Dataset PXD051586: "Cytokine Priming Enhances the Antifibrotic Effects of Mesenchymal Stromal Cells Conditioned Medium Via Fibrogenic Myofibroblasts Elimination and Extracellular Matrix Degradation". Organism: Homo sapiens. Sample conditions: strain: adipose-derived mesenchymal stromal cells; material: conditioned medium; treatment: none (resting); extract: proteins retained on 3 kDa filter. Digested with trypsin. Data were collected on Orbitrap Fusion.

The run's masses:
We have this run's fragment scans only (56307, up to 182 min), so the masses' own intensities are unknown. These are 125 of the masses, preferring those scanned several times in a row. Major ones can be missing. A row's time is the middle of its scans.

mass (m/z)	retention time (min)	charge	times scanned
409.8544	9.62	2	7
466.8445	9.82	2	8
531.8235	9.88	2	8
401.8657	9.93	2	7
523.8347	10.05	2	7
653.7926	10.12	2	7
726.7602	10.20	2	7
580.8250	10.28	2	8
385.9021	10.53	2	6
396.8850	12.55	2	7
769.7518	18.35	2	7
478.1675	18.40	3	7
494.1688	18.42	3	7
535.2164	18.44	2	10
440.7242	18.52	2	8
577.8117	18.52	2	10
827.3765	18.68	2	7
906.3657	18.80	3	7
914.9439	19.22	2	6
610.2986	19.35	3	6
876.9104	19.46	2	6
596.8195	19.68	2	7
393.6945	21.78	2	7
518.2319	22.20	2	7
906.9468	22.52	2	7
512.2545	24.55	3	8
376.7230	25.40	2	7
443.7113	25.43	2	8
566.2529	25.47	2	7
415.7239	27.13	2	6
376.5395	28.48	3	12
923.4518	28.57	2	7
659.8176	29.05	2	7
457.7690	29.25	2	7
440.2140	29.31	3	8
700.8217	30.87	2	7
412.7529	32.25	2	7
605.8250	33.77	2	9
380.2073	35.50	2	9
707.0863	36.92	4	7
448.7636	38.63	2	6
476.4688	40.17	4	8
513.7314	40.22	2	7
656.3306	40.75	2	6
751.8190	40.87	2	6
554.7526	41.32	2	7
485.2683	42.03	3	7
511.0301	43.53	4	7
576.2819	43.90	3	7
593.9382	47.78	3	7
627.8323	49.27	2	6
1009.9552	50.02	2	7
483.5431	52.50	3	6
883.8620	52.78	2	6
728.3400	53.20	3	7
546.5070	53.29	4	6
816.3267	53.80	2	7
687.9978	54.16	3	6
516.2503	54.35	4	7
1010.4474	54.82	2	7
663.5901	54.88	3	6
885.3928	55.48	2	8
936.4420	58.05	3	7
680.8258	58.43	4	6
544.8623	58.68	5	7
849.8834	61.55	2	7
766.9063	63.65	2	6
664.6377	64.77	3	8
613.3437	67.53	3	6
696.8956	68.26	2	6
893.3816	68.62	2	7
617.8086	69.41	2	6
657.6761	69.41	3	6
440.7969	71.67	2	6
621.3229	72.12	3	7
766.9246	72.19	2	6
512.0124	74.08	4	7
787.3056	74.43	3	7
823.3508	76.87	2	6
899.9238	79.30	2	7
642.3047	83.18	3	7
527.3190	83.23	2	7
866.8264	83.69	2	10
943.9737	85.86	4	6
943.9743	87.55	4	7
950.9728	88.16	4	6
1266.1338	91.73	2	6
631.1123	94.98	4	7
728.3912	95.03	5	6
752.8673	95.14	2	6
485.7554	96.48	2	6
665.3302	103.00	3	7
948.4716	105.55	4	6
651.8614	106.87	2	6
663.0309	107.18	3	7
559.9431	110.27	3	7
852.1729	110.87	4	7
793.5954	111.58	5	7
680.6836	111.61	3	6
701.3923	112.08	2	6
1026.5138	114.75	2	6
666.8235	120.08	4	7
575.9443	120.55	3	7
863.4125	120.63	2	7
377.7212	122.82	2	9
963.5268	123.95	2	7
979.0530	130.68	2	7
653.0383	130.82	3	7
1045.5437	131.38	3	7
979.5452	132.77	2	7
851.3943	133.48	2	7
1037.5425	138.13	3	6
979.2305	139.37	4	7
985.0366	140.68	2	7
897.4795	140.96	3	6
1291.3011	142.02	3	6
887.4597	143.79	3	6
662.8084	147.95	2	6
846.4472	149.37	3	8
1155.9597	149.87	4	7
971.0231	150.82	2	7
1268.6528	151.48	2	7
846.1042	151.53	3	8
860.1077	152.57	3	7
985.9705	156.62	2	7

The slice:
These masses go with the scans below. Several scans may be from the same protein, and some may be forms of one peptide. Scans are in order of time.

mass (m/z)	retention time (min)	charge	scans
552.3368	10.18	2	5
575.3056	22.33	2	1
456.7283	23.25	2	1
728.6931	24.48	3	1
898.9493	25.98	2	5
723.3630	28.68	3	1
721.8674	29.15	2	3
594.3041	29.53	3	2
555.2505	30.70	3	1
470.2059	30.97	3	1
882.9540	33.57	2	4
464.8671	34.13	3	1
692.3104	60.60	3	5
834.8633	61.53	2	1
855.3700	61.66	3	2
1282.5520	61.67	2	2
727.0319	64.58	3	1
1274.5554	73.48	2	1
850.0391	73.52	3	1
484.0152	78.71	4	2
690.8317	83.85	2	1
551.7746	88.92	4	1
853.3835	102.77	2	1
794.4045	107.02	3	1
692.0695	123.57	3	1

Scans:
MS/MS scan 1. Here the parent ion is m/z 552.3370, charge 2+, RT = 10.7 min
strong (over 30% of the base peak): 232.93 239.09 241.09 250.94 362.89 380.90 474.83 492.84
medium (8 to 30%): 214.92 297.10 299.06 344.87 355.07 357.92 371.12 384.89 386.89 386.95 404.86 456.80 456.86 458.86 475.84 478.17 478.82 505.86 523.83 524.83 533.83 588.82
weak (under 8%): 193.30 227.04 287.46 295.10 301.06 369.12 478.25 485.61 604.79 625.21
Peptide: no reliable match

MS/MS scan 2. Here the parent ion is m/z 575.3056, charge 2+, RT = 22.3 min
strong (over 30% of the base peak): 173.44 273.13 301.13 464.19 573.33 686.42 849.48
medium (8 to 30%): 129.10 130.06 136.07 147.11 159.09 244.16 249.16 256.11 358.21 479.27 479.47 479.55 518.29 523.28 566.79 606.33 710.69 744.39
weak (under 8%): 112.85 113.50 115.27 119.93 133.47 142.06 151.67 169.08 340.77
Peptide: NWYISKNPK (confidence 99%)
From: Collagen alpha-1(I) chain (COL1A1, P02452)
Peak assignments: 129.10 y1-H2O+, 136.07 Imm-Y, 147.11 y1+, 159.09 Imm-W, 244.16 y2+, 273.13 a2+, 301.13 b2+, 358.21 y3+, 464.19 b3+, 518.29 y8++, 566.79 p-NH3++, 573.33 y5+, 686.42 y6+, 849.48 y7+

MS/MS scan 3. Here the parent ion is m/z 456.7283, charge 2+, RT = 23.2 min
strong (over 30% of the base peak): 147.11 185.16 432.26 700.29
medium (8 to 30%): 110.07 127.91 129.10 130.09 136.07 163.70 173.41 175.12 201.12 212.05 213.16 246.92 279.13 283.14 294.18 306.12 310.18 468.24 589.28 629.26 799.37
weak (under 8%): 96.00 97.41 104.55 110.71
Peptide: IVAC[Carboxymethyl]ASYK (confidence 99%)
From: Complement C5 (C5, P01031)
Peak assignments: 129.10 y1-H2O+, 130.09 y1-NH3+, 136.07 Imm-Y, 147.11 y1+, 185.16 a2+, 213.16 b2+, 310.18 y2+, 468.24 y4+, 629.26 y5+, 700.29 y6+, 799.37 y7+

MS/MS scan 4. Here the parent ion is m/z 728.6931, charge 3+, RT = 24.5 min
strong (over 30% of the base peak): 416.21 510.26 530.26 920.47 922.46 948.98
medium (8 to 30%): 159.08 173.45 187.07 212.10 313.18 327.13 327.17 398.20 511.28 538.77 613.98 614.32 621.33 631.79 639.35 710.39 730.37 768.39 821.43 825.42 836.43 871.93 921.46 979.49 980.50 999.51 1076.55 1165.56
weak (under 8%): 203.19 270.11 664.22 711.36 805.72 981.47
Peptide: GETGPAGRPGEVGPPGPP[Oxidation]GPAGEK (confidence 35%) or something else (confidence 65%)
From: Collagen alpha-1(I) chain (COL1A1, P02452), if the peptide is right
Peak assignments: 159.08 a2+, 187.07 b2+, 270.11 b3-H2O+, 327.13 b4-H2O+, 327.17 y7-H2O++, 510.26 y11++, 530.26 y12-NH3++, 538.77 y12++, 768.39 y8+, 825.42 y9+, 836.43 y18++, 871.93 y19++, 920.47 y20++, 922.46 y10+, 948.98 y21++, 999.51 y22++, 1076.55 y12+, 1165.56 b13+

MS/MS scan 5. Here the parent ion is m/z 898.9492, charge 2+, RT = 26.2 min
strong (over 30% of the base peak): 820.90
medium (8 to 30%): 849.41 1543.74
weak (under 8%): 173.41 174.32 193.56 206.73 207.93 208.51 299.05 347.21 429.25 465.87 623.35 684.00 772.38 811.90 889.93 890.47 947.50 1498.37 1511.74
Peptide: VGPP[Oxidation]GPSGNAGPP[Oxidation]GPPGPAGK (confidence 35%) or something else (confidence 65%)
From: Collagen alpha-1(I) chain (COL1A1, P02452), if the peptide is right
Peak assignments: 429.25 y5+, 623.35 y7+, 772.38 y18++, 811.90 y19-H2O++, 820.90 y19++, 849.41 y20++, 889.93 p-H2O++, 890.47 y10+, 947.50 y11+, 1543.74 y18+

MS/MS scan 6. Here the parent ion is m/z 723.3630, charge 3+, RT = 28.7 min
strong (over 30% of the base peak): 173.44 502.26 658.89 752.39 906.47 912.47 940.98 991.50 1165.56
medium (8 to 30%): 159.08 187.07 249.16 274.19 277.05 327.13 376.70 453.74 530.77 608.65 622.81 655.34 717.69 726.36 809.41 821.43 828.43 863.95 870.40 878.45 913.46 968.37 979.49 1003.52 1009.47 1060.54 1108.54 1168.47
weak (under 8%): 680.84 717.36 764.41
Peptide: GETGPAGRPGEVGPPGPPGPAGEK (confidence 99%)
From: Collagen alpha-1(I) chain (COL1A1, P02452)
Peak assignments: 159.08 a2+, 187.07 b2+, 327.13 b4-H2O+, 376.70 y8++, 453.74 y10++, 502.26 y11++, 530.77 y12++, 622.81 b14-H2O++, 655.34 y7+, 717.36 p-H2O+++, 717.69 p-NH3+++, 726.36 b8+, 752.39 y8+, 809.41 y9+, 828.43 y18++, 863.95 y19++, 906.47 y10+, 912.47 y20++, 940.98 y21++, 991.50 y22++, 1003.52 y11+, 1009.47 b11+, 1060.54 y12+, 1108.54 b12+, 1165.56 b13+

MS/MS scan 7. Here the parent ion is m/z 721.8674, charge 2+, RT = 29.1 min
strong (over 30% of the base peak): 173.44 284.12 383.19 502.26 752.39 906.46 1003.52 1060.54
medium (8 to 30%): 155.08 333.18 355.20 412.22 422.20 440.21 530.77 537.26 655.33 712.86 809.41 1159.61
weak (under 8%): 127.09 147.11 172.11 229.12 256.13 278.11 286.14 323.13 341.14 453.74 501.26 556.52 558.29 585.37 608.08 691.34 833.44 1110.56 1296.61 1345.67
Relative to scan 6, this peptide measures about 725.35 Da lighter. Recurring here: that scan's y8+, y9+, y10+, y10++, y11+, y11++, y12+ and y12++. Moved by the same mass: that scan's b11+ to 284.12 (b3+ here), b12+ to 383.19 (b4+ here), b13+ to 440.21 (b5+ here).
Peptide: PGEVGPPGPPGPAGEK (confidence 99%)
From: Collagen alpha-1(I) chain (COL1A1, P02452)
Peak assignments: 127.09 a2+, 147.11 y1+, 155.08 b2+, 229.12 internal EV, 256.13 a3+, 284.12 b3+, 286.14 internal GEV, 333.18 y3+, 355.20 a4+, 383.19 b4+, 412.22 a5+, 422.20 b5-H2O+, 440.21 b5+, 453.74 y10++, 501.26 y5+, 502.26 y11++, 530.77 y12++, 537.26 b6+, 558.29 y6+, 655.33 y7+, 691.34 b8+, 712.86 p-H2O++, 752.39 y8+, 809.41 y9+, 906.46 y10+, 1003.52 y11+, 1060.54 y12+, 1110.56 b13+, 1159.61 y13+, 1296.61 b15+, 1345.67 y15+

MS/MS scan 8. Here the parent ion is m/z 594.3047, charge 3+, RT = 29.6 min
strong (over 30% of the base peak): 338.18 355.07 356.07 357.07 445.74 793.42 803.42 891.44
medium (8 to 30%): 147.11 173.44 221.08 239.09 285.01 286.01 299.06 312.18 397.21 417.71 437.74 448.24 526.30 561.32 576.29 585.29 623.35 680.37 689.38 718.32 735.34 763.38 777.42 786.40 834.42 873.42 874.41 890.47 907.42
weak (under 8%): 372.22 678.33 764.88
Peptide: VGPPGPSGNAGPP[Oxidation]GPPGPAGK (confidence 40%) or something else (confidence 60%)
From: Collagen alpha-1(I) chain (COL1A1, P02452), if the peptide is right
Peak assignments: 147.11 y1+, 312.18 y7++, 372.22 y4+, 397.21 y9++, 445.74 y10++, 526.30 y6+, 623.35 y7+, 680.37 y8+, 763.38 b9+, 793.42 y9+, 834.42 b10+, 873.42 b11-H2O+, 874.41 b11-NH3+, 890.47 y10+, 891.44 b11+

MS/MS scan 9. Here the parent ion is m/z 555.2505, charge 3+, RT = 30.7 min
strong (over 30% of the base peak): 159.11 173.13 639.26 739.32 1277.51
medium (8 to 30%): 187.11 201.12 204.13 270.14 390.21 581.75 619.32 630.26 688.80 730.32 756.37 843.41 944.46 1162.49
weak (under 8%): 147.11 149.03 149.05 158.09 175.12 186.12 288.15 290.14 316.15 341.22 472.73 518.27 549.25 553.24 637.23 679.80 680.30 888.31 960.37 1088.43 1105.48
Peptide: SVTVDGC[Carboxymethyl]TSHTGAWGK (confidence 99%)
From: Collagen alpha-1(I) chain (COL1A1, P02452)
Peak assignments: 147.11 y1+, 159.11 a2+, 173.13 internal VT-CO, 186.12 y2-H2O+, 187.11 b2+, 201.12 internal VT, 204.13 y2+, 270.14 b3-H2O+, 288.15 b3+, 316.15 internal TVD, 390.21 y3+, 472.73 y9++, 518.27 y5+, 549.25 p-H2O+++, 553.24 y10++, 581.75 y11++, 619.32 y6+, 630.26 y12-H2O++, 639.26 y12++, 679.80 y13-H2O++, 680.30 y13-H2O++ isotope, 688.80 y13++, 730.32 y14-H2O++, 739.32 y14++, 756.37 y7+, 843.41 y8+, 944.46 y9+, 1088.43 y10-NH3+, 1105.48 y10+, 1162.49 y11+, 1277.51 y12+

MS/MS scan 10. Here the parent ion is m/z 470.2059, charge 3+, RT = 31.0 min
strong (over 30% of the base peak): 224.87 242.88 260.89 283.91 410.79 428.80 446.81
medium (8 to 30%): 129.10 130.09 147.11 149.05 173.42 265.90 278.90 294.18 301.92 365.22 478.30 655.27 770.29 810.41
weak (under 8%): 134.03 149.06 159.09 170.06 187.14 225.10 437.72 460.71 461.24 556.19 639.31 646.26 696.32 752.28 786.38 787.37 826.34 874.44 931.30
Peptide: VSHSEDDC[Carboxymethyl]LAFK (confidence 90%)
From: Complement C3 (C3, P01024)
Peak assignments: 129.10 y1-H2O+, 130.09 y1-NH3+, 147.11 y1+, 294.18 y2+, 365.22 y3+, 478.30 y4+, 639.31 y5+, 646.26 y11-H2O++, 655.27 b6+, 752.28 b7-H2O+, 770.29 b7+, 931.30 b8+

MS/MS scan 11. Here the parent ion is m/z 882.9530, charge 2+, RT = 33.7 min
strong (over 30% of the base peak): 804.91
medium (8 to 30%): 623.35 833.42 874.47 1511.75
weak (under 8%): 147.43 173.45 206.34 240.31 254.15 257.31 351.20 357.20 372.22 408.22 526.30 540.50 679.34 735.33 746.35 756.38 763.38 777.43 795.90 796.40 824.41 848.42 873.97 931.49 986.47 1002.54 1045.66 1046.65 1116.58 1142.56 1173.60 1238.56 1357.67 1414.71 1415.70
Peptide: VGPPGPSGNAGPPGPPGPAGK (confidence 99%)
From: Collagen alpha-1(I) chain (COL1A1, P02452)
Peak assignments: 254.15 b3+, 351.20 b4+, 372.22 y4+, 408.22 b5+, 526.30 y6+, 623.35 y7+, 679.34 y16++, 746.35 b9-NH3+, 756.38 y18++, 763.38 b9+, 777.43 y9+, 795.90 y19-H2O++, 796.40 y19-NH3++, 804.91 y19++, 824.41 y20-H2O++, 833.42 y20++, 874.47 y10+, 931.49 y11+, 1002.54 y12+, 1116.58 y13+, 1142.56 b14+, 1173.60 y14+, 1357.67 y16+, 1414.71 y17+, 1511.75 y18+

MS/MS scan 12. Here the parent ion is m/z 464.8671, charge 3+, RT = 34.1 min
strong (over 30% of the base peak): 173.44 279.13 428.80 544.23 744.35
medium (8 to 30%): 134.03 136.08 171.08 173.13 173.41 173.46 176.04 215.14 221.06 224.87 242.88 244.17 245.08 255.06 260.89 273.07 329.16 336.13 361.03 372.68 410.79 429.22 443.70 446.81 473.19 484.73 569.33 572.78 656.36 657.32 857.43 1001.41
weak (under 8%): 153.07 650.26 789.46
Peptide: C[Carboxymethyl]SGTELSLAHC[Carboxymethyl]R (confidence 99%)
From: Lysyl oxidase homolog 2 (LOXL2, Q9Y4K0)
Peak assignments: 134.03 a1+, 221.06 a2+, 329.16 y5++, 336.13 y2+, 372.68 y6++, 429.22 y7++, 473.19 y3+, 484.73 y8-H2O++, 544.23 y4+, 572.78 y10++, 657.32 y5+, 744.35 y6+, 857.43 y7+

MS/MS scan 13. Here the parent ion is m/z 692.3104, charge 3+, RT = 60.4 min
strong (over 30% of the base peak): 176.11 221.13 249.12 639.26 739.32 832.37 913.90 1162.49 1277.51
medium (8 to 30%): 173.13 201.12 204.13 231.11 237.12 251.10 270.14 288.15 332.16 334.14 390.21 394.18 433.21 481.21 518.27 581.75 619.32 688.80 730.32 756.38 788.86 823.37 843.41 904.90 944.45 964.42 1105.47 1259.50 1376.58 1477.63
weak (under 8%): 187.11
Against scan 9, this peptide measures about 411.18 Da heavier. Recurring here: scan 9's y9+, y10+, y11+, y11++, y12+, y12++, y13++ and y14++.
Peptide: FTYSVTVDGC[Carboxymethyl]TSHTGAWGK (confidence 99%)
From: Collagen alpha-1(I) chain (COL1A1, P02452)
Peak assignments: 173.13 internal VT-CO, 187.11 y2-NH3+, 201.12 internal VT, 204.13 y2+, 221.13 a2+, 231.11 b2-H2O+, 249.12 b2+, 251.10 internal YS, 270.14 internal SVT-H2O, 288.15 internal SVT, 390.21 y3+, 394.18 b3-H2O+, 481.21 b4-H2O+, 518.27 y5+, 581.75 y11++, 619.32 y6+, 639.26 y12++, 688.80 y13++, 730.32 y14-H2O++, 739.32 y14++, 756.38 y7+, 788.86 y15++, 823.37 y16-H2O++, 832.37 y16++, 843.41 y8+, 904.90 y17-H2O++, 913.90 y17++, 944.45 y9+, 964.42 y18++, 1105.47 y10+, 1162.49 y11+, 1259.50 y12-H2O+, 1277.51 y12+, 1376.58 y13+, 1477.63 y14+

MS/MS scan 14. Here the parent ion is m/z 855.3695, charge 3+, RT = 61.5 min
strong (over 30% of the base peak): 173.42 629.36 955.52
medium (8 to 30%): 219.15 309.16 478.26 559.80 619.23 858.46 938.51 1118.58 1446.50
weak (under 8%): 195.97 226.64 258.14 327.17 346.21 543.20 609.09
Peptide: VFC[Carboxymethyl]NM[Oxidation]ETGETC[Carboxymethyl]VYPTQPSVAQK (confidence 60%) or something else (confidence 40%)
From: Collagen alpha-1(I) chain (COL1A1, P02452), if the peptide is right
Peak assignments: 219.15 a2+, 258.14 y2-NH3+, 309.16 internal PTQ-H2O, 327.17 internal PTQ, 346.21 y3+, 478.26 y9++, 559.80 y10++, 629.36 y6+, 858.46 y8+, 955.52 y9+, 1118.58 y10+, 1446.50 b12+

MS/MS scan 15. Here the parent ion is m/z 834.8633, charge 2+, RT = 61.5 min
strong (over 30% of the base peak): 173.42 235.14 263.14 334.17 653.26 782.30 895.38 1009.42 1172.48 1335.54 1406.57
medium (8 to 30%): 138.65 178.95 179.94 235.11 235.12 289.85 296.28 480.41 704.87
Peptide: VYAYYNLEESC[Carboxymethyl]TR (confidence 99%)
From: Complement C3 (C3, P01024)
Peak assignments: 235.11 internal YA, 235.14 a2+, 263.14 b2+, 334.17 b3+, 653.26 y5+, 782.30 y6+, 895.38 y7+, 1009.42 y8+, 1172.48 y9+, 1335.54 y10+, 1406.57 y11+

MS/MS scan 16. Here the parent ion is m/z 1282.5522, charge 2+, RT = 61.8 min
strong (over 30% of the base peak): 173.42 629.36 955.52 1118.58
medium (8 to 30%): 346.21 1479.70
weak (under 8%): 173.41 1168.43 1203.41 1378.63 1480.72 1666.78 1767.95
Peptide: VFC[Carboxymethyl]NM[Oxidation]ETGETC[Carboxymethyl]VYPTQPSVAQK (confidence 60%) or something else (confidence 40%)
From: Collagen alpha-1(I) chain (COL1A1, P02452), if the peptide is right
Peak assignments: 346.21 y3+, 629.36 y6+, 955.52 y9+, 1118.58 y10+, 1168.43 b10-H2O+, 1479.70 y13+

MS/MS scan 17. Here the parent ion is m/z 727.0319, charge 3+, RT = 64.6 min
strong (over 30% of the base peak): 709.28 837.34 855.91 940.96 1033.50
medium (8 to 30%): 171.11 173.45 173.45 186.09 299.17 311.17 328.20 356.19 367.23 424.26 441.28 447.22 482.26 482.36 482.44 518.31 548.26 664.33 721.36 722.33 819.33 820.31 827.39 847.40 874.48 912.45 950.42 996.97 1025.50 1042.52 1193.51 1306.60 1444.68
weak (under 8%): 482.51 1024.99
Peptide: LGQGIGPIHLNEIQC[Carboxymethyl]TGNEK (confidence 99%)
From: Lysyl oxidase homolog 2 (LOXL2, Q9Y4K0)
Peak assignments: 171.11 b2+, 186.09 internal GQ, 299.17 b3+, 356.19 b4+, 447.22 y4+, 548.26 y5+, 709.28 y6+, 721.36 p-NH3+++, 722.33 y12++, 819.33 y7-H2O+, 820.31 y7-NH3+, 827.39 y14++, 837.34 y7+, 847.40 y15-NH3++, 855.91 y15++, 912.45 y16++, 940.96 y17++, 950.42 y8+, 1024.99 y19-NH3++, 1025.50 y19-NH3++ isotope, 1033.50 y19++, 1193.51 y10+, 1306.60 y11+

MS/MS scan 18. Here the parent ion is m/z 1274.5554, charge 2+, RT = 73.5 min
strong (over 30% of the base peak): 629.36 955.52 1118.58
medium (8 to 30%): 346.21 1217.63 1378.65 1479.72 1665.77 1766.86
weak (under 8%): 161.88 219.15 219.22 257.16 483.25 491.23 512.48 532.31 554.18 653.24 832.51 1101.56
Peptide: VFC[Carboxymethyl]NMETGETC[Carboxymethyl]VYPTQPSVAQK (confidence 99%)
From: Collagen alpha-1(I) chain (COL1A1, P02452)
Peak assignments: 219.15 a2+, 257.16 y2-H2O+, 346.21 y3+, 532.31 y5+, 629.36 y6+, 653.24 b5+, 955.52 y9+, 1101.56 y10-NH3+, 1118.58 y10+, 1217.63 y11+, 1378.65 y12+, 1479.72 y13+, 1665.77 y15+

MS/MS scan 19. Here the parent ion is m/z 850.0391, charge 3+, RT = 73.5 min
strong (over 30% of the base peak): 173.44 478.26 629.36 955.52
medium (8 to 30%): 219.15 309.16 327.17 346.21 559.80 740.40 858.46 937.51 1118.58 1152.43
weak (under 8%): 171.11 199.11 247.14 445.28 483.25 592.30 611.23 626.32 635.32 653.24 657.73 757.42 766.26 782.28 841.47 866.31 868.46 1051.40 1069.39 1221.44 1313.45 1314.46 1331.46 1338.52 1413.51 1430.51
The same neutral mass as scan 18, at another charge and at about the same time. Recurring here: scan 18's b5+, y3+, y6+, y9+ and y10+.
Peptide: VFC[Carboxymethyl]NMETGETC[Carboxymethyl]VYPTQPSVAQK (confidence 99%)
From: Collagen alpha-1(I) chain (COL1A1, P02452)
Peak assignments: 171.11 internal VA, 199.11 internal PT, 219.15 a2+, 247.14 b2+, 309.16 internal PTQ-H2O, 327.17 internal PTQ, 346.21 y3+, 445.28 y4+, 478.26 y9++, 483.25 internal PSVAQ, 559.80 y10++, 629.36 y6+, 653.24 b5+, 740.40 y7-NH3+, 757.42 y7+, 782.28 b6+, 858.46 y8+, 866.31 b7-NH3+, 937.51 y9-H2O+, 955.52 y9+, 1069.39 b9+, 1118.58 y10+, 1152.43 b10-H2O+, 1313.45 b11-H2O+, 1314.46 b11-H2O+ isotope, 1331.46 b11+, 1413.51 b12-NH3+, 1430.51 b12+

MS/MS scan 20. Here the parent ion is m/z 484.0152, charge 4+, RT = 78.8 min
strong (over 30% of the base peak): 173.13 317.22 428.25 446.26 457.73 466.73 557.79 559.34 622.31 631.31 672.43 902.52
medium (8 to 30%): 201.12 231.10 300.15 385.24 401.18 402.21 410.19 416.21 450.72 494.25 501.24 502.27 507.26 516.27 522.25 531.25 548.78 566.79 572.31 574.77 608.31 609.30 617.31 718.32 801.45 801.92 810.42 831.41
Peptide: no confident match

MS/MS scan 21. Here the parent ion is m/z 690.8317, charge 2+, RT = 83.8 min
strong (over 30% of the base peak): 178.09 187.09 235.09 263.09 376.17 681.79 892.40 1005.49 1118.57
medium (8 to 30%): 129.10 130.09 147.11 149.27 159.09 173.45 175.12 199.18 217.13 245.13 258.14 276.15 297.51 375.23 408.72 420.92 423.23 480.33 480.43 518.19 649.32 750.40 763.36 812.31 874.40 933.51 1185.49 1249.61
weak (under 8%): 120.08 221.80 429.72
Peptide: MMLLENC[Carboxymethyl]LVEK (confidence 99%)
From: Secreted frizzled-related protein 4 (SFRP4, Q6FHJ7)
Peak assignments: 129.10 y1-H2O+, 130.09 y1-NH3+, 147.11 y1+, 217.13 internal ML-CO, 235.09 a2+, 245.13 internal ML, 258.14 y2-H2O+, 263.09 b2+, 276.15 y2+, 375.23 y3+, 376.17 b3+, 518.19 internal LENC[Carboxymethyl], 649.32 y5+, 763.36 y6+, 874.40 y7-H2O+, 892.40 y7+, 1005.49 y8+, 1118.57 y9+, 1249.61 y10+

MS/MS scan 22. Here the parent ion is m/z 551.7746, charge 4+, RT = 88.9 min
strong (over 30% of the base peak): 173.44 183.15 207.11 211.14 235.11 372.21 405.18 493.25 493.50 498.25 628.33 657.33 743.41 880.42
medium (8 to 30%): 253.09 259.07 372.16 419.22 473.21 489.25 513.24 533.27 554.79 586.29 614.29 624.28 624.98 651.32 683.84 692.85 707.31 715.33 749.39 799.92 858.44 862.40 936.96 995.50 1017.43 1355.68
Peptide: YAPIC[Carboxymethyl]TLEFLHDPIKPC[Carboxymethyl]K (confidence 99%)
From: Secreted frizzled-related protein 4 (SFRP4, Q6FHJ7)
Peak assignments: 183.15 internal PI-CO, 207.11 a2+, 211.14 internal PI, 235.11 b2+, 253.09 internal HD, 259.07 internal PC[Carboxymethyl], 372.16 internal PIC[Carboxymethyl], 372.21 y6++, 405.18 y3+, 419.22 y10+++, 473.21 internal PIC[Carboxymethyl]T, 489.25 y8-H2O++, 493.25 y16++++, 493.50 y16++++ isotope, 498.25 y8++, 533.27 y4+, 554.79 y9++, 586.29 internal PIC[Carboxymethyl]TL, 624.98 y15+++, 628.33 y10++, 657.33 y16+++, 683.84 y11-H2O++, 692.85 y11++, 707.31 b6+, 715.33 internal PIC[Carboxymethyl]TLE, 743.41 y6+, 749.39 y12++, 799.92 y13++, 858.44 y7+, 880.42 y14++, 936.96 y15++, 995.50 y8+

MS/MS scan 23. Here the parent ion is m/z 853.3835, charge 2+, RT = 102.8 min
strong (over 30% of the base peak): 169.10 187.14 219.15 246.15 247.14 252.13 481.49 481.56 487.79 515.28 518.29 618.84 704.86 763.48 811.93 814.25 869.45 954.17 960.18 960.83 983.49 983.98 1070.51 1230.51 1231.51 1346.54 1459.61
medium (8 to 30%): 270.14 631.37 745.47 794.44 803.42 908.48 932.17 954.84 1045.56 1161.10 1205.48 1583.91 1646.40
Peptide: VFLDC[Carboxymethyl]C[Carboxymethyl]NYITELR picked at isotope +1 (confidence 99%)
From: Complement C3 (C3, P01024)
Peak assignments: 219.15 a2+, 247.14 b2+, 518.29 y4+, 631.37 y5+, 794.44 y6+, 908.48 y7+, 1230.51 y9+, 1231.51 y9+ isotope

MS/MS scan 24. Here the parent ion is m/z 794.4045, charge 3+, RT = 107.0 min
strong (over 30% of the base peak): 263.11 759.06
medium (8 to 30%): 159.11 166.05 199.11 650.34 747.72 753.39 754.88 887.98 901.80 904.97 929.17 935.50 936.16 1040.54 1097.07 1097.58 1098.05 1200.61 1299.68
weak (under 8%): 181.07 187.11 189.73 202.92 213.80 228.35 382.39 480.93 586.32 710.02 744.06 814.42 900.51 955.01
Peptide: no peptide assigned

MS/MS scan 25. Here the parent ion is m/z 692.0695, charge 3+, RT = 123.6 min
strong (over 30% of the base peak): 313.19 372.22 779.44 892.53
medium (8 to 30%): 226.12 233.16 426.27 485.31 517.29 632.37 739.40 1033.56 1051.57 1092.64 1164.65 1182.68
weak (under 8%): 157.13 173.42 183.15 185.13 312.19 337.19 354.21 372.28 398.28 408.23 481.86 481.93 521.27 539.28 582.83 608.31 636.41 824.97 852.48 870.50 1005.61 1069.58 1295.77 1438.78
Peptide: IAQLPLTGSTSIIFFLPQK (confidence 99%)
From: Pigment epithelium-derived factor (SERPINF1, Q95121, Bos taurus), a common contaminant
Peak assignments: 157.13 a2+, 185.13 b2+, 226.12 internal PQ, 312.19 internal PLT, 313.19 b3+, 354.21 y3-H2O+, 372.22 y3+, 398.28 a4+, 408.23 internal IFF, 426.27 b4+, 485.31 y4+, 632.37 y5+, 636.41 b6+, 779.44 y6+, 824.97 y15++, 892.53 y7+, 1005.61 y8+, 1051.57 b11-H2O+, 1069.58 b11+, 1092.64 y9+, 1164.65 b12-H2O+, 1182.68 b12+, 1438.78 y13+

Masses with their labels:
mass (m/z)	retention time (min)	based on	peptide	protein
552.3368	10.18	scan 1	unknown	-
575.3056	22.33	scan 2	NWYISKNPK	COL1A1
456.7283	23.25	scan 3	IVAC[Carboxymethyl]ASYK	C5
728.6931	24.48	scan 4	GETGPAGRPGEVGPPGPP[Oxidation]GPAGEK (only a guess)	COL1A1, if the peptide is right
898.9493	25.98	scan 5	VGPP[Oxidation]GPSGNAGPP[Oxidation]GPPGPAGK (only a guess)	COL1A1, if the peptide is right
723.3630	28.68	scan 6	GETGPAGRPGEVGPPGPPGPAGEK	COL1A1
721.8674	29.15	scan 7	PGEVGPPGPPGPAGEK	COL1A1
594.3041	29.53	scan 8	VGPPGPSGNAGPP[Oxidation]GPPGPAGK (only a guess)	COL1A1, if the peptide is right
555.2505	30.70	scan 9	SVTVDGC[Carboxymethyl]TSHTGAWGK	COL1A1
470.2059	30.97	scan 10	VSHSEDDC[Carboxymethyl]LAFK	C3
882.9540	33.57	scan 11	VGPPGPSGNAGPPGPPGPAGK	COL1A1
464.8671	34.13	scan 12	C[Carboxymethyl]SGTELSLAHC[Carboxymethyl]R	LOXL2
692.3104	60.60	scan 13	FTYSVTVDGC[Carboxymethyl]TSHTGAWGK	COL1A1
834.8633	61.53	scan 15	VYAYYNLEESC[Carboxymethyl]TR	C3
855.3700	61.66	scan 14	VFC[Carboxymethyl]NM[Oxidation]ETGETC[Carboxymethyl]VYPTQPSVAQK (uncertain)	COL1A1, if the peptide is right
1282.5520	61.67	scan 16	VFC[Carboxymethyl]NM[Oxidation]ETGETC[Carboxymethyl]VYPTQPSVAQK (uncertain)	COL1A1, if the peptide is right
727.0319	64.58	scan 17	LGQGIGPIHLNEIQC[Carboxymethyl]TGNEK	LOXL2
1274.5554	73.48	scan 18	VFC[Carboxymethyl]NMETGETC[Carboxymethyl]VYPTQPSVAQK	COL1A1
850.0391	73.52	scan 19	VFC[Carboxymethyl]NMETGETC[Carboxymethyl]VYPTQPSVAQK	COL1A1
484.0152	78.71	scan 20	unknown	-
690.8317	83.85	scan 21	MMLLENC[Carboxymethyl]LVEK	SFRP4
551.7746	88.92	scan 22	YAPIC[Carboxymethyl]TLEFLHDPIKPC[Carboxymethyl]K	SFRP4
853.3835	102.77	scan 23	VFLDC[Carboxymethyl]C[Carboxymethyl]NYITELR picked at isotope +1	C3
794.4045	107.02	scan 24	unknown	-
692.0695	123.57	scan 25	IAQLPLTGSTSIIFFLPQK	SERPINF1 of Bos taurus, a contaminant

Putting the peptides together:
- Scans 2, 6, 7, 9, 11, 13, 18 and 19: 7 peptides of Collagen alpha-1(I) chain (COL1A1, P02452). These scans cover residues 883-903, 911-934, 1289-1319 and 1406-1424 of its 1464 residues. Scans 4, 5, 8, 14 and 16 may belong here too.
- Scans 10, 15 and 23: 3 peptides of Complement C3 (C3, P01024). These scans cover residues 723-735, 1451-1462 and 1479-1491 of its 1663 residues.
- Scans 12 and 17: 2 peptides of Lysyl oxidase homolog 2 (LOXL2, Q9Y4K0). These scans cover residues 381-400 and 511-522 of its 774 residues.
- Scans 21 and 22: 2 peptides of Secreted frizzled-related protein 4 (SFRP4, Q6FHJ7). These scans cover residues 81-98 and 265-275 of its 346 residues.